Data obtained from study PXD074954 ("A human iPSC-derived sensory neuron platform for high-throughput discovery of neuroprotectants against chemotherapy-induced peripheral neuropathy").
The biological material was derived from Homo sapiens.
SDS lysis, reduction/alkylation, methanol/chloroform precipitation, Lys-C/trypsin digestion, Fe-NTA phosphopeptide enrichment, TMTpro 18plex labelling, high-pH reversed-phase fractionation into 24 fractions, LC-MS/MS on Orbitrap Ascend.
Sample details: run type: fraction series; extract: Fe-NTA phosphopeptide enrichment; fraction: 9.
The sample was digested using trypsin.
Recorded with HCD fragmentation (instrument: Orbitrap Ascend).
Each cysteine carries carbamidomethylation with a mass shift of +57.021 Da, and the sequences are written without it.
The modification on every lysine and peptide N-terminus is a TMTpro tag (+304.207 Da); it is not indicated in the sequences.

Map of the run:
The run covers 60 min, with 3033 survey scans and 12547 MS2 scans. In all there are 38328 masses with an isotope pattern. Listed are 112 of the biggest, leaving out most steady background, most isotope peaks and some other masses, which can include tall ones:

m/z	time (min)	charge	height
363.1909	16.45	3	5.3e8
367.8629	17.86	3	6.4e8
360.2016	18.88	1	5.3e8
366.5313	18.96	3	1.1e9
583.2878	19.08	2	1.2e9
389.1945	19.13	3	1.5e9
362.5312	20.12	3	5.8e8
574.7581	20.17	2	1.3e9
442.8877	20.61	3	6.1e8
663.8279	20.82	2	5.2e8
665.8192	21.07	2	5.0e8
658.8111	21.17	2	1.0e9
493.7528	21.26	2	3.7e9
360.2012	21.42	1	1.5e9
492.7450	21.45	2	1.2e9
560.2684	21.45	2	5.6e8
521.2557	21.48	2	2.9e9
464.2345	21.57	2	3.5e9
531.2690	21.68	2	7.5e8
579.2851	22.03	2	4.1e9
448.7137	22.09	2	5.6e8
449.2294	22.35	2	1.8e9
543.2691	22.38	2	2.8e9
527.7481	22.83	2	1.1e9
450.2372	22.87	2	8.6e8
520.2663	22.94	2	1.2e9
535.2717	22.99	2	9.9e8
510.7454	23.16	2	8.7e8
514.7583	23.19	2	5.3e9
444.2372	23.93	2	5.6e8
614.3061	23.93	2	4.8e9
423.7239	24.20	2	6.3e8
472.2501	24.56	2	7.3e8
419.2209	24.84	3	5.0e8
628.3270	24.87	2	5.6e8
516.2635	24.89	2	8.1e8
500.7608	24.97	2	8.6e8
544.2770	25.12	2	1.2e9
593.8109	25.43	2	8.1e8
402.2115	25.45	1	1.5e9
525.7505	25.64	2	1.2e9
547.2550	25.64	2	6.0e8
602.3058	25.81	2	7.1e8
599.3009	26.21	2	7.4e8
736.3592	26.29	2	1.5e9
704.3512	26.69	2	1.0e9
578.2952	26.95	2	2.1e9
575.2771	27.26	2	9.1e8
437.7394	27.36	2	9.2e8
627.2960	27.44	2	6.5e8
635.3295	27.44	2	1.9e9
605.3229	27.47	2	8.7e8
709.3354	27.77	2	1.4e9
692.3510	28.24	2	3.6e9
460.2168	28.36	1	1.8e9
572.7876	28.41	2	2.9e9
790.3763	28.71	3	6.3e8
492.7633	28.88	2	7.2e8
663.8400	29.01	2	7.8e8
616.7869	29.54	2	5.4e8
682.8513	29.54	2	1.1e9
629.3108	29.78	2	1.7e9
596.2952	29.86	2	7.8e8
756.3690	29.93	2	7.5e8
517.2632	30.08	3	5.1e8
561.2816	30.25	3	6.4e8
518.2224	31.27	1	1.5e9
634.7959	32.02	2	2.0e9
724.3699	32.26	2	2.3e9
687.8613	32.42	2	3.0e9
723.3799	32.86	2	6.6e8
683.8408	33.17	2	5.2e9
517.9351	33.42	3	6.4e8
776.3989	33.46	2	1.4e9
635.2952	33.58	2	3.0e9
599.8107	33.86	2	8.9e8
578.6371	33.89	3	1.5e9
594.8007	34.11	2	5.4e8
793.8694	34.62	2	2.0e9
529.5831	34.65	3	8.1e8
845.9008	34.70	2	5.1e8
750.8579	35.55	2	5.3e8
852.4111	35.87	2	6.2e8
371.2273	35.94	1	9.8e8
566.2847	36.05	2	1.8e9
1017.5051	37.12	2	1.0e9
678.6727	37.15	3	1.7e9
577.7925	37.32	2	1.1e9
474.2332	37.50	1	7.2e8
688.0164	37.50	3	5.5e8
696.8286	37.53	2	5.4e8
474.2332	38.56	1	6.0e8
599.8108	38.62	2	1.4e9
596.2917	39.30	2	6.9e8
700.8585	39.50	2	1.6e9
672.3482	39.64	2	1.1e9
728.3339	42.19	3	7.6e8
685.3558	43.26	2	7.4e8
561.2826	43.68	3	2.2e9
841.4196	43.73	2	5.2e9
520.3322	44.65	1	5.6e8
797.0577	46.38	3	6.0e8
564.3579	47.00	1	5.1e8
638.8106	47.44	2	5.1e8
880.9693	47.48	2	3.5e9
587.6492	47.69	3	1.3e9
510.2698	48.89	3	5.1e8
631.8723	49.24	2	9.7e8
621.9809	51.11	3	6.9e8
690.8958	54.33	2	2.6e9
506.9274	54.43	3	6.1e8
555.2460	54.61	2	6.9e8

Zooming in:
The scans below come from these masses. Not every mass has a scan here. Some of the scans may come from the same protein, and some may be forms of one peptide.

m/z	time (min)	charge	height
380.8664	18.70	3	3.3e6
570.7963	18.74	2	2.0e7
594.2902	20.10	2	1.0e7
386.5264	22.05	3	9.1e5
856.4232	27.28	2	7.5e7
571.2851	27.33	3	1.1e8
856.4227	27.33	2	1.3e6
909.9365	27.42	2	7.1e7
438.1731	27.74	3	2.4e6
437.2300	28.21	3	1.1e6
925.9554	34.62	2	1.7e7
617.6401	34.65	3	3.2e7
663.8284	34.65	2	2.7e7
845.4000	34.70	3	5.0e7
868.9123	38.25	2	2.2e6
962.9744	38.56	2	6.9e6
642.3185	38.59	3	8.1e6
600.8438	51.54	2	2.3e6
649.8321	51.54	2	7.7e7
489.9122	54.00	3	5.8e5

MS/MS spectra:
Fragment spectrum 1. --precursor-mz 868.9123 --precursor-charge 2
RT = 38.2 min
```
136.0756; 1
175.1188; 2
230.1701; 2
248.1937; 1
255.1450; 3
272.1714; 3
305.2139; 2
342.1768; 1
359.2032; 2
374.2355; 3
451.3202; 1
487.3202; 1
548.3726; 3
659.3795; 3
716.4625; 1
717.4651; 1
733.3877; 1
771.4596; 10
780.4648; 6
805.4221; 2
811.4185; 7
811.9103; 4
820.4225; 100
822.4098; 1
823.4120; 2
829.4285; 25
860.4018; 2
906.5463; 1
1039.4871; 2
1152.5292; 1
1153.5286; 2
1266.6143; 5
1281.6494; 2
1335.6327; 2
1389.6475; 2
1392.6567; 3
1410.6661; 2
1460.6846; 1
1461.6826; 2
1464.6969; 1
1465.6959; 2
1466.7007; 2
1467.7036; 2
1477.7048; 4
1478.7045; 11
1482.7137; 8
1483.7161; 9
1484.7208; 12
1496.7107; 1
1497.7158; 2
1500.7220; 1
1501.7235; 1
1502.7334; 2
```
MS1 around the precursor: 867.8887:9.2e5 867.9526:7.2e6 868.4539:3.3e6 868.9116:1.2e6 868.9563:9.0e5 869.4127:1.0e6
Peak annotations:
y1	175.1188
y2	272.1714
y3	359.2032
y7	822.4098
y10	1152.5292
y2-NH3	255.1450
y3-NH3	342.1768
b2-H3PO4	487.3202
precursor-NH3(2+)	860.4018
imm Y	136.0756
whole tag	305.2139
What it could be:
1) S(ph)LNSENSYVSPR, 90%
Source protein: E3 ubiquitin-protein ligase MARCHF7 (MARCHF7, Q9H992)

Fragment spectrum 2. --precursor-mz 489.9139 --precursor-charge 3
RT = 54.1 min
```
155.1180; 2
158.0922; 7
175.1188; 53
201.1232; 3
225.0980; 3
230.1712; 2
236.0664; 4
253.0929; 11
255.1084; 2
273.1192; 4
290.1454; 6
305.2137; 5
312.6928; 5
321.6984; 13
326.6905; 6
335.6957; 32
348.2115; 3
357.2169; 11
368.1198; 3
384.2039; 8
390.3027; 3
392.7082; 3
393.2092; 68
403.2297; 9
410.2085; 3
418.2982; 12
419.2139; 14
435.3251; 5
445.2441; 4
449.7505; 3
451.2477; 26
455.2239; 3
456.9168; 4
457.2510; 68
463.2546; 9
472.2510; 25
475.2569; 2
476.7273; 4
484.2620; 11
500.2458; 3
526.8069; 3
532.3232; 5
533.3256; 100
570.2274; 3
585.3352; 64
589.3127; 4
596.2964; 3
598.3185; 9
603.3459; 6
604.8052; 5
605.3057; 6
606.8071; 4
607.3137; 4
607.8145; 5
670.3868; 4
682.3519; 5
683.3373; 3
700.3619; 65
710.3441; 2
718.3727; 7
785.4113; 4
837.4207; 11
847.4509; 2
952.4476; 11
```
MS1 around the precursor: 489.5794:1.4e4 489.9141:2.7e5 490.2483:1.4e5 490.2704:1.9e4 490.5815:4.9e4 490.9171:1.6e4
Peak annotations:
y1	175.1188
y2	290.1454
y3	403.2297
y4	570.2274
b1	418.2982
b2	533.3256
b3	670.3868
b3(2+)	335.6957
b4	785.4113
b4(2+)	393.2092
b5(2+)	449.7505
y1-NH3	158.0922
y2-NH3	273.1192
y4-H3PO4	472.2510
y5-H3PO4	585.3352
y6-H3PO4	700.3619
y7-H3PO4	837.4207
y7-H3PO4(2+)	419.2139
y8-H3PO4	952.4476
y8-H3PO4(2+)	476.7273
b3-H2O(2+)	326.6905
b4-H2O(2+)	384.2039
b6-H3PO4(2+)	484.2620
b8-H3PO4(2+)	598.3185
a1	390.3027
precursor-H3PO4(3+)	457.2510
internal DH-CO	225.0980
internal DH	253.0929
internal DHD	368.1198
whole tag	305.2137
What it could be:
1) LDHDLS(ph)LDR, 90%
Source protein: DmX-like protein 2 (DMXL2, Q8TDJ6)

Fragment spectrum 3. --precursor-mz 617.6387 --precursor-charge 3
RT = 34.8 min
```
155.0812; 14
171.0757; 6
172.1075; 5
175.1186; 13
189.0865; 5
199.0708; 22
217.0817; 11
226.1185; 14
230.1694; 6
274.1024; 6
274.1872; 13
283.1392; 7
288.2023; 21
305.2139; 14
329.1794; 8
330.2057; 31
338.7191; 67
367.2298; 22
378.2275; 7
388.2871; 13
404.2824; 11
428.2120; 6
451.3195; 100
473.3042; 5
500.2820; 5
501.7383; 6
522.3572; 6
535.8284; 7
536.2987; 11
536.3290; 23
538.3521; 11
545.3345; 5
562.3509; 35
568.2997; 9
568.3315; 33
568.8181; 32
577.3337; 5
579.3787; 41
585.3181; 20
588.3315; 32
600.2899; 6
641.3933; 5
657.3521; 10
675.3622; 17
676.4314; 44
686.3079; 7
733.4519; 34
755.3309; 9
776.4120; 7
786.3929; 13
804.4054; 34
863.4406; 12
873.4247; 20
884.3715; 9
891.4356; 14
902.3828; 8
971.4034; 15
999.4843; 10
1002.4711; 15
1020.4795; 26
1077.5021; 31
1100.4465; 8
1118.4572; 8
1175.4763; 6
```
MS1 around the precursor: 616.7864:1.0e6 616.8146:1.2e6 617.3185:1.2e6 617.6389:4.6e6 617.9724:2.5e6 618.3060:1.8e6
Peak annotations:
y1	451.3195
y2	579.3787
y3	676.4314
y3(2+)	338.7191
y4	733.4519
y4(2+)	367.2298
b1	404.2824
b3	686.3079
b5	902.3828
b7	1118.4572
b8	1175.4763
y2-NH3	562.3509
y3-NH3(2+)	330.2057
b2-H3PO4	473.3042
b3-H3PO4	588.3315
b4-H3PO4	675.3622
b4-H2O	755.3309
b5-H3PO4	804.4054
b5-H2O	884.3715
b6-H3PO4	891.4356
b6-H2O	971.4034
b7-H3PO4	1020.4795
b7-H2O	1100.4465
b8-H3PO4	1077.5021
internal GP	155.0812
internal SE-CO	189.0865
internal SE-H2O	199.0708
internal SE	217.0817
internal PQ	226.1185
internal SEG	274.1024
internal GPQ	283.1392
whole tag	305.2139
What it could be:
1) VS(ph)DSESEGPQK, 99%
Source protein: Protein IWS1 homolog (IWS1, Q96ST2)

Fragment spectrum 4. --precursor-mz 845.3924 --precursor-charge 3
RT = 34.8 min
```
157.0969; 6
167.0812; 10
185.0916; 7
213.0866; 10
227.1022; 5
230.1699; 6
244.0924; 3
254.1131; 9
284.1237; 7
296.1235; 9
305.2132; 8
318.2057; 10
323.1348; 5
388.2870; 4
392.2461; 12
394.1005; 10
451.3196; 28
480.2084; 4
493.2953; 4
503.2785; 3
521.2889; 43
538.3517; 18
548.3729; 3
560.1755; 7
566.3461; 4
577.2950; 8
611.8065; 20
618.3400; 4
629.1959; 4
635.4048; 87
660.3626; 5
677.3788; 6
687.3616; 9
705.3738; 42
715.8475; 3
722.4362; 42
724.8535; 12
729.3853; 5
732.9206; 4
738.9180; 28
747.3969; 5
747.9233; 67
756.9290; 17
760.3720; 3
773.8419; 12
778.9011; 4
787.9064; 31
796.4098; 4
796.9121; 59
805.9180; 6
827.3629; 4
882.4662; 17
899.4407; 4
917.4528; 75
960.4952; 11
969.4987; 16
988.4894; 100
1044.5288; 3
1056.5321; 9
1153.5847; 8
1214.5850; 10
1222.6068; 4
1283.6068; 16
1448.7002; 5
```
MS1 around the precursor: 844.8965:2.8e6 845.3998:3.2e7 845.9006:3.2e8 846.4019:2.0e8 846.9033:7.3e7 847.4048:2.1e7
Peak annotations:
y1	451.3196
y2	538.3517
y3	635.4048
y3(2+)	318.2057
y4	722.4362
y5	882.4662
y6	969.4987
y7	1056.5321
y8	1153.5847
y8(2+)	577.2950
y11(2+)	773.8419
b1	392.2461
b2	521.2889
b3	618.3400
b4	705.3738
b6	917.4528
b7	988.4894
b9	1214.5850
y9-H3PO4	1222.6068
y9-H3PO4(2+)	611.8065
y11-H3PO4	1448.7002
y11-H3PO4(2+)	724.8535
y12-H3PO4(2+)	760.3720
b2-H2O	503.2785
b4-H2O	687.3616
b6-H2O	899.4407
b10-H3PO4	1283.6068
a2	493.2953
a4	677.3788
a7	960.4952
internal PS-CO	157.0969
internal PS-H2O	167.0812
internal PS	185.0916
internal PD	213.0866
internal EP	227.1022
internal PDA	284.1237
internal PES(ph)	394.1005
whole tag	305.2132
What it could be:
1) SEPSPDAPES(ph)PSSCSPSK, 99%
Source protein: NHS-like protein 1 (NHSL1, Q5SYE7)

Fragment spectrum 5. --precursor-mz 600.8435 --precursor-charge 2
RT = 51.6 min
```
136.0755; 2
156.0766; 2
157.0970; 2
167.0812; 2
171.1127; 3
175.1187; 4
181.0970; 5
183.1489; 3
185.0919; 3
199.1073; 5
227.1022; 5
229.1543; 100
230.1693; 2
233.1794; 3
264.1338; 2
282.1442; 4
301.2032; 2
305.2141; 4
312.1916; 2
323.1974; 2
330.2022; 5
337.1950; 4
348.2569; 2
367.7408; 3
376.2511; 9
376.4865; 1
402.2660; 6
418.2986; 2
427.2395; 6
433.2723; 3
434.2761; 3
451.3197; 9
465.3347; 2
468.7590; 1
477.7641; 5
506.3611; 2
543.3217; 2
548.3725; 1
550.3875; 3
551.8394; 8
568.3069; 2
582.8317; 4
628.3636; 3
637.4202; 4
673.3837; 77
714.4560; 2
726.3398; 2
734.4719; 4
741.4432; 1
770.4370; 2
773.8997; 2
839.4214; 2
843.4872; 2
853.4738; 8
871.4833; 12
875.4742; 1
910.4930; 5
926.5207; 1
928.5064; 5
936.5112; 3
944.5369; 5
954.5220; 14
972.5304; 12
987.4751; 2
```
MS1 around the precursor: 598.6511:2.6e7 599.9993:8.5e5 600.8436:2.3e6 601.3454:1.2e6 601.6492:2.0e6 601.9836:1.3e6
Peak annotations:
y2	229.1543
y3	330.2022
b1	376.2511
b4	673.3837
b5	770.4370
b6	871.4833
b7	972.5304
y3-H2O	312.1916
b6-H2O	853.4738
b7-H2O	954.5220
a1	348.2569
a6	843.4872
a7	944.5369
internal PT-CO	171.1127
internal PT-H2O	181.0970
internal PT	199.1073
whole tag	305.2141
What it could be:
1) ALS(-h2o)DPTTPL, 85%
Source protein: Rho guanine nucleotide exchange factor 40 (ARHGEF40, Q8TER5)

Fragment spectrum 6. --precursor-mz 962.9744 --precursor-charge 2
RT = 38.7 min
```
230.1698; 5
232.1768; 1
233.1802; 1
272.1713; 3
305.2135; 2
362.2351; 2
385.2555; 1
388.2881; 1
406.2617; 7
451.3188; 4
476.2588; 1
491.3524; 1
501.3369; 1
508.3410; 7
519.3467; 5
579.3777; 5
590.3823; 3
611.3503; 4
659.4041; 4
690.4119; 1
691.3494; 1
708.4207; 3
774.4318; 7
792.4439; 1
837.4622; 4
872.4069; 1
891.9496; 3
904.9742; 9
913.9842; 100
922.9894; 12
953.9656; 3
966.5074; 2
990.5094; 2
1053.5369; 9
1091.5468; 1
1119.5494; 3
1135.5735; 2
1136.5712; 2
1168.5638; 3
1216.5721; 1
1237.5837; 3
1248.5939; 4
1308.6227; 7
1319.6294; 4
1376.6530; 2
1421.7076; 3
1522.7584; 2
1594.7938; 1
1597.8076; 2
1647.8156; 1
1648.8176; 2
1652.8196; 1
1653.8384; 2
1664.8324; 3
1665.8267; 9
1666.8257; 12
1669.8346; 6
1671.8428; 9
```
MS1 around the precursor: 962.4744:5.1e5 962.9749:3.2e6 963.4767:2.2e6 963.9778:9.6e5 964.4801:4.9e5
Peak annotations:
y1	451.3188
y2	508.3410
y3	579.3777
y4	708.4207
y5	837.4622
y6	966.5074
y7	1053.5369
y8	1168.5638
b1	406.2617
b2	519.3467
b3	590.3823
b5	872.4069
y4-H2O	690.4119
y9-H3PO4	1237.5837
y10-H3PO4	1308.6227
y11-H3PO4	1421.7076
b2-H2O	501.3369
b4-H3PO4	659.4041
b5-H3PO4	774.4318
b7-H3PO4	990.5094
b8-H3PO4	1119.5494
b9-H3PO4	1248.5939
b10-H3PO4	1319.6294
b11-H3PO4	1376.6530
a2	491.3524
precursor-H3PO4(2+)	913.9842
precursor-H2O(2+)	953.9656
whole tag	305.2135
What it could be:
1) TIAS(ph)DSEEEAGK, 99%
Source protein: Protein IWS1 homolog (IWS1, Q96ST2)

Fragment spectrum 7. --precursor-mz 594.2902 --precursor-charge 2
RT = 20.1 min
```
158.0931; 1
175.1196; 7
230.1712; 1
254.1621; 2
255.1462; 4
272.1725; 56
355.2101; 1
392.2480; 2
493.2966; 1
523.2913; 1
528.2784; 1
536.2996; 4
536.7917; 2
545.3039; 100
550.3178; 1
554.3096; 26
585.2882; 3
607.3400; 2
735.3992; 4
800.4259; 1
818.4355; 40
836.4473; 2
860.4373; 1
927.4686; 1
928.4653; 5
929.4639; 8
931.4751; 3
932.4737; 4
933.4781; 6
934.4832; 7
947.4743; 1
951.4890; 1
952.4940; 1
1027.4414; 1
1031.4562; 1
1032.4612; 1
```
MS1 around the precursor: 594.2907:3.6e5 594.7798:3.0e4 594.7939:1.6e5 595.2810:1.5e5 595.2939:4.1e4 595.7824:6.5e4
Peak annotations:
y1	175.1196
y2	272.1725
b1	392.2480
b2	493.2966
b3	550.3178
b4	607.3400
b5	735.3992
y1-NH3	158.0931
y2-H2O	254.1621
y2-NH3	255.1462
y3-H3PO4	355.2101
b6-H3PO4	818.4355
precursor-H3PO4(2+)	545.3039
precursor-H2O(2+)	585.2882
What it could be:
1) STGGQT(ph)PR, 99%
Source protein: Protein IWS1 homolog (IWS1, Q96ST2)

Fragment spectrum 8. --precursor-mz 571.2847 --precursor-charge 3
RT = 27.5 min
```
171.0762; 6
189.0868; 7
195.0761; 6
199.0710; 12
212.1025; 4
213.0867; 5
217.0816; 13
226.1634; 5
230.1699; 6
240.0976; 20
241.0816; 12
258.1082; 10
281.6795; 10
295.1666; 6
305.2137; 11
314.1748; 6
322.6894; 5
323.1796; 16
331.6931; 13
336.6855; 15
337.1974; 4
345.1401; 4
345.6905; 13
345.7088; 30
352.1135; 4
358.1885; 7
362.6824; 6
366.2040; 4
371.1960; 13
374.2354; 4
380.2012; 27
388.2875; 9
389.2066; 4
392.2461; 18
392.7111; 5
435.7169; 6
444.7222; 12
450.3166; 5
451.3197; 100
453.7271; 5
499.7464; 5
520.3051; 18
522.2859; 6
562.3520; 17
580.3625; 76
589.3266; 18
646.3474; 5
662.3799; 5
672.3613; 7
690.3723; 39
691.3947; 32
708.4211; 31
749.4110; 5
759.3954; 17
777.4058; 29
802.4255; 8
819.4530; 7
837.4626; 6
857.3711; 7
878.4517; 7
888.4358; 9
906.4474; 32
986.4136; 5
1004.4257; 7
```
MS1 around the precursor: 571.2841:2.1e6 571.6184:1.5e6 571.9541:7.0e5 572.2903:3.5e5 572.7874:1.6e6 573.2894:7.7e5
Peak annotations:
y1	451.3197
y1(2+)	226.1634
y2	580.3625
y3	708.4211
y4	837.4626
b1	392.2461
b2	520.3051
b6	1004.4257
y2-H2O	562.3520
y2-H2O(2+)	281.6795
y3-NH3	691.3947
y3-H2O(2+)	345.7088
y4-H2O	819.4530
b3-H3PO4	589.3266
b4-H3PO4	690.3723
b5-H3PO4	777.4058
b5-H2O	857.3711
b6-H3PO4	906.4474
b6-H2O	986.4136
internal TS-H2O	171.0762
internal TS	189.0868
internal SE-H2O	199.0710
internal SE	217.0816
internal EQ-H2O	240.0976
internal EQ	258.1082
internal SEQ	345.1401
whole tag	305.2137
What it could be:
1) SQS(ph)TSEQEK, 98%
Source protein: Breakpoint cluster region protein (BCR, P11274)

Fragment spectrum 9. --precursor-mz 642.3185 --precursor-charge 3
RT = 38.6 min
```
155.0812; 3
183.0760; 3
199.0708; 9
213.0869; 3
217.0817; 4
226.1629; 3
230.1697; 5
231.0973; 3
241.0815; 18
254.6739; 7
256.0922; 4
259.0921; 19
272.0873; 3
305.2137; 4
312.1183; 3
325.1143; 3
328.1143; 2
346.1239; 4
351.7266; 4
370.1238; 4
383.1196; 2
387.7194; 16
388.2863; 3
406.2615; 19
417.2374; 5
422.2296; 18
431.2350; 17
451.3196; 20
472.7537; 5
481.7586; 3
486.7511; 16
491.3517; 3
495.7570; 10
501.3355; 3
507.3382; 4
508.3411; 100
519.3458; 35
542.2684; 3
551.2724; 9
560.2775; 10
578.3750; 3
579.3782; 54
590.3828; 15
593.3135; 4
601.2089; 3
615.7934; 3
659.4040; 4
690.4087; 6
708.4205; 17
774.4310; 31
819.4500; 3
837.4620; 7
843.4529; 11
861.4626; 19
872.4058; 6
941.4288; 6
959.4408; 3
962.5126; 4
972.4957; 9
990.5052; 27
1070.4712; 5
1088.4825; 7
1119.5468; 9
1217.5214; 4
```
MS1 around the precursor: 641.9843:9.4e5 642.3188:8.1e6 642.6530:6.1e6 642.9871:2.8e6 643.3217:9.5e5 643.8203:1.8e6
Same neutral mass as scan 6, in a different charge state and at about the same time. Recurring here: scan 6's b2, b3, b5, y1, y2, y3, y4 and y5.
Peak annotations:
y1	451.3196
y1(2+)	226.1629
y2	508.3411
y2(2+)	254.6739
y3	579.3782
y4	708.4205
y5	837.4620
b1	406.2615
b2	519.3458
b3	590.3828
b5	872.4058
b6	959.4408
b7	1088.4825
b8	1217.5214
y4-H2O	690.4087
y5-H2O	819.4500
b2-H2O	501.3355
b4-H3PO4	659.4040
b5-H3PO4	774.4310
b6-H3PO4	861.4626
b6-H2O	941.4288
b7-H3PO4	990.5052
b7-H2O	1070.4712
b8-H3PO4	1119.5468
a2	491.3517
internal SE-H2O	199.0708
internal SE	217.0817
internal EE-CO	231.0973
internal EE-H2O	241.0815
internal EE	259.0921
internal SEE-H2O	328.1143
internal SEE	346.1239
whole tag	305.2137
What it could be:
1) TIAS(ph)DSEEEAGK, 99%
Source protein: Protein IWS1 homolog (IWS1, Q96ST2)

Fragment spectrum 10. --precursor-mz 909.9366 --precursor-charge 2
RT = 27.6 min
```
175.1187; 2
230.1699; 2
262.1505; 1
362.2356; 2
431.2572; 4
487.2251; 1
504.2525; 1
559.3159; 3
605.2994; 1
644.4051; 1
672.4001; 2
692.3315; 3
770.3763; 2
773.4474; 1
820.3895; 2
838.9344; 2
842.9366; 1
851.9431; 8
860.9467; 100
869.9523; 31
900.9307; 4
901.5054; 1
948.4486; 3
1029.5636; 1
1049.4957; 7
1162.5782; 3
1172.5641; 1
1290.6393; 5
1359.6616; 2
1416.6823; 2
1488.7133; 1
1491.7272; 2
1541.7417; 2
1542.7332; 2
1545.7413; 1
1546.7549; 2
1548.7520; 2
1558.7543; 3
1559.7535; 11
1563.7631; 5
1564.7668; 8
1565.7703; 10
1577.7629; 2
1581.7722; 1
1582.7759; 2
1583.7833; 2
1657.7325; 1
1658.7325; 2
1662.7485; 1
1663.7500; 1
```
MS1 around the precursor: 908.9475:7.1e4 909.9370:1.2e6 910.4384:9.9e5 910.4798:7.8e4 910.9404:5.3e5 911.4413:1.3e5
Peak annotations:
y1	175.1187
y2	262.1505
y4	504.2525
y5	605.2994
y6	692.3315
y7	820.3895
y8	948.4486
y9	1049.4957
y10	1162.5782
y11	1290.6393
b1	362.2356
b4	770.3763
y4-NH3	487.2251
y12-H3PO4	1359.6616
b2-H3PO4	431.2572
b3-H3PO4	559.3159
b4-H3PO4	672.4001
b5-H3PO4	773.4474
b6-H3PO4	901.5054
b7-H3PO4	1029.5636
precursor-H3PO4(2+)	860.9467
precursor-H2O(2+)	900.9307
What it could be:
1) GS(ph)QITQQSTNQSR, 99%
Source protein: Cyclin-dependent kinase 9 (CDK9, P50750)

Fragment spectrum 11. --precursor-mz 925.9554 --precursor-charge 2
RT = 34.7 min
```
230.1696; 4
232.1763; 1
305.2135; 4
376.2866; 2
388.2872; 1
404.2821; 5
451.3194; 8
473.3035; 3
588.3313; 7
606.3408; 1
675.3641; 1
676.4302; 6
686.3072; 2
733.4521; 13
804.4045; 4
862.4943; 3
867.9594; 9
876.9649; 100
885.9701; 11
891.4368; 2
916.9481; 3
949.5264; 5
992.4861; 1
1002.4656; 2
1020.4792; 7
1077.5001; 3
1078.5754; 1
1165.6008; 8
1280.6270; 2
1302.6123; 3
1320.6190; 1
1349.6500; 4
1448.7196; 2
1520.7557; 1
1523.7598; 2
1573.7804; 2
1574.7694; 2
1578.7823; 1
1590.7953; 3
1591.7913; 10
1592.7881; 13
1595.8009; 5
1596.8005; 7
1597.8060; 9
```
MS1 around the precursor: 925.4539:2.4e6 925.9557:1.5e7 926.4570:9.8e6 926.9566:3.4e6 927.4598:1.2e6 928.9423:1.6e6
The same neutral mass as scan 3, at another charge and at about the same time. Recurring here: scan 3's b1, b3, y1, y3 and y4.
Peak annotations:
y1	451.3194
y3	676.4302
y4	733.4521
y5	862.4943
y6	949.5264
y7	1078.5754
y8	1165.6008
y9	1280.6270
b1	404.2821
b3	686.3072
y10-H3PO4	1349.6500
b2-H3PO4	473.3035
b3-H3PO4	588.3313
b4-H3PO4	675.3641
b5-H3PO4	804.4045
b6-H3PO4	891.4368
b7-H3PO4	1020.4792
b8-H3PO4	1077.5001
b10-H3PO4	1302.6123
a1	376.2866
precursor-H3PO4(2+)	876.9649
precursor-H2O(2+)	916.9481
whole tag	305.2135
What it could be:
1) VS(ph)DSESEGPQK, 99%
Source protein: Protein IWS1 homolog (IWS1, Q96ST2)

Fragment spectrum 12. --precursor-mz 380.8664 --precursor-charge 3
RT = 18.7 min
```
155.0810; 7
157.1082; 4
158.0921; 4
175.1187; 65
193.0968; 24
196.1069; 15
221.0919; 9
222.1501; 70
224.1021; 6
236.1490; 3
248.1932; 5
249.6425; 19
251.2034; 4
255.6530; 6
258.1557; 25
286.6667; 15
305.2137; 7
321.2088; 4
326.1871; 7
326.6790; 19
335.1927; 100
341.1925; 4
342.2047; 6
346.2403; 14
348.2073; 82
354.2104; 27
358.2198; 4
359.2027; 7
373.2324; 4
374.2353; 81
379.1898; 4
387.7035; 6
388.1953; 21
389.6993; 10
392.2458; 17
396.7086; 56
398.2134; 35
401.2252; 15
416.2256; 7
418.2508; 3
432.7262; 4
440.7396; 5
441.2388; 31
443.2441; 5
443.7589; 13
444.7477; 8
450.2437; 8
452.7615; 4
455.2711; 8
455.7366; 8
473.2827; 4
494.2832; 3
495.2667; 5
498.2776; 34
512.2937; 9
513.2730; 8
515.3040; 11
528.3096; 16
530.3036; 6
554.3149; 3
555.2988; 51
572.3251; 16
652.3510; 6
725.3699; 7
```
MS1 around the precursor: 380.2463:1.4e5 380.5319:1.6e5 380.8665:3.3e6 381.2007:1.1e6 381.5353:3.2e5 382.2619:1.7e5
Peak annotations:
y1	175.1187
y3	418.2508
y4	515.3040
y4(2+)	258.1557
y5	572.3251
y5(2+)	286.6667
y6(2+)	335.1927
y1-H2O	157.1082
y1-NH3	158.0921
y3-NH3	401.2252
y4-NH3	498.2776
y4-NH3(2+)	249.6425
y5-H2O	554.3149
y5-NH3	555.2988
y6-NH3	652.3510
y6-H2O(2+)	326.1871
y6-NH3(2+)	326.6790
b3-H3PO4	528.3096
precursor-H3PO4(3+)	348.2073
internal PG	155.0810
internal PSR	341.1925
internal GPSR	398.2134
internal PGPSR	495.2667
whole tag	305.2137
What it could be:
1) S(ph)PGPSRR, 99%
Source protein: Serine/threonine-protein kinase DCLK2 (DCLK2, Q8N568) (or a close relative)

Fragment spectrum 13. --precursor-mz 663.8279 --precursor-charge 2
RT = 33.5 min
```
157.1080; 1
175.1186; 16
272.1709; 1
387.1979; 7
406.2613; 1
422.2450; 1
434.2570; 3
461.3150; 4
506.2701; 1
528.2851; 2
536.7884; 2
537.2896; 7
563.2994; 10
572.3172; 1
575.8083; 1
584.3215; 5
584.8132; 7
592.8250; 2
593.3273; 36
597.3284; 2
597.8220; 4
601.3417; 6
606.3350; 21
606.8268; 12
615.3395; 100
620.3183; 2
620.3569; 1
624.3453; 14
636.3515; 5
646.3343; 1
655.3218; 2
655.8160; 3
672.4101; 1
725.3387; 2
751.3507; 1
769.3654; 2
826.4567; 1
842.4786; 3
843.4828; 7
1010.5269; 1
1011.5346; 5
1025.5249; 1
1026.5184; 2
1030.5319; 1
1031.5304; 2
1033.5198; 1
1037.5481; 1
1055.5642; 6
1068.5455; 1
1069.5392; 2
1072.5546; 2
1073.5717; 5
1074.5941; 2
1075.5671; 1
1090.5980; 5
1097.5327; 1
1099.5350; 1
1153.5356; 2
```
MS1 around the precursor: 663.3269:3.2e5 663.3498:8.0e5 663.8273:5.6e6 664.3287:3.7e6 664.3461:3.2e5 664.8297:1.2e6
Peak annotations: no assignments
What it could be: not identified

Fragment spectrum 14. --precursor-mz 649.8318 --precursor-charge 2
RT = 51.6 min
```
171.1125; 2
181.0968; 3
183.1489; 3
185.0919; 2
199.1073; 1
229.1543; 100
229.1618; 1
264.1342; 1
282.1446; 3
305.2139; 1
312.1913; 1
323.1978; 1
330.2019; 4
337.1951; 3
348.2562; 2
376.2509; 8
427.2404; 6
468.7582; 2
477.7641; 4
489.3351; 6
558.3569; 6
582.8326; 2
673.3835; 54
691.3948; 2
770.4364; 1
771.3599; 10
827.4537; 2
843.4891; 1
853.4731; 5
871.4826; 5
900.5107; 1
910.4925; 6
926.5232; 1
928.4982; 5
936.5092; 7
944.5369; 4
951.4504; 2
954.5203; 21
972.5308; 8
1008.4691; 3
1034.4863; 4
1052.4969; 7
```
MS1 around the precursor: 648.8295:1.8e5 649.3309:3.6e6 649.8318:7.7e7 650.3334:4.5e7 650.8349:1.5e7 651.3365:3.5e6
Compared with scan 5, the neutral mass is about 97.98 Da heavier. Shared peaks include that scan's b1, y2 and y3. Moved by the same mass: scan 5's b4 to 771.3599.
Peak annotations:
y2	229.1543
y3	330.2019
b1	376.2509
b2	489.3351
b4	771.3599
y3-H2O	312.1913
b3-H3PO4	558.3569
b4-H3PO4	673.3835
b5-H3PO4	770.4364
b6-H3PO4	871.4826
b6-H2O	951.4504
b7-H3PO4	972.5308
b7-H2O	1052.4969
a1	348.2562
internal PT-CO	171.1125
internal PT-H2O	181.0968
internal PT	199.1073
whole tag	305.2139
What it could be:
1) ALS(ph)DPTTPL, 99%
Source protein: Rho guanine nucleotide exchange factor 40 (ARHGEF40, Q8TER5)

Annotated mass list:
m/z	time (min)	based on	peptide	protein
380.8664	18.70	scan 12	S(ph)PGPSRR	DCLK2 (or a close relative)
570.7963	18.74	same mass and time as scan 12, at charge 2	S(ph)PGPSRR	DCLK2 (or a close relative)
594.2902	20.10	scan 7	STGGQT(ph)PR	IWS1
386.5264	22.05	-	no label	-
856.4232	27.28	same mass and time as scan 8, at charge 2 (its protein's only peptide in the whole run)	SQS(ph)TSEQEK	BCR (rests on one peptide)
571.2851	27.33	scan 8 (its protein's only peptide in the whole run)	SQS(ph)TSEQEK	BCR (rests on one peptide)
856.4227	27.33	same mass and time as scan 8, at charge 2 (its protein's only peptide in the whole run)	SQS(ph)TSEQEK	BCR (rests on one peptide)
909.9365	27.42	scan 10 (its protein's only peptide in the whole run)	GS(ph)QITQQSTNQSR	CDK9 (rests on one peptide)
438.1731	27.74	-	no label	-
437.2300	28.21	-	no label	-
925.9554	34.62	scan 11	VS(ph)DSESEGPQK	IWS1
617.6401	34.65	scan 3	VS(ph)DSESEGPQK	IWS1
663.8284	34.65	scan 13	no label	-
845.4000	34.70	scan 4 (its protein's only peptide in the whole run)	SEPSPDAPES(ph)PSSCSPSK	NHSL1 (rests on one peptide)
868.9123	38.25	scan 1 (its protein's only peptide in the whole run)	S(ph)LNSENSYVSPR	MARCHF7 (rests on one peptide)
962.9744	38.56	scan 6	TIAS(ph)DSEEEAGK	IWS1
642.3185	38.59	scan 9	TIAS(ph)DSEEEAGK	IWS1
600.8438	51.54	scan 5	ALS(-h2o)DPTTPL	ARHGEF40
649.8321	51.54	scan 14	ALS(ph)DPTTPL	ARHGEF40
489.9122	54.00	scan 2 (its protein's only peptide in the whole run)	LDHDLS(ph)LDR	DMXL2 (rests on one peptide)

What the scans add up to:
- Scans 3, 6, 7, 9 and 11: 3 peptides of Protein IWS1 homolog (IWS1, Q96ST2). These scans cover residues 299-309, 435-446 and 720-727 of its 819 residues.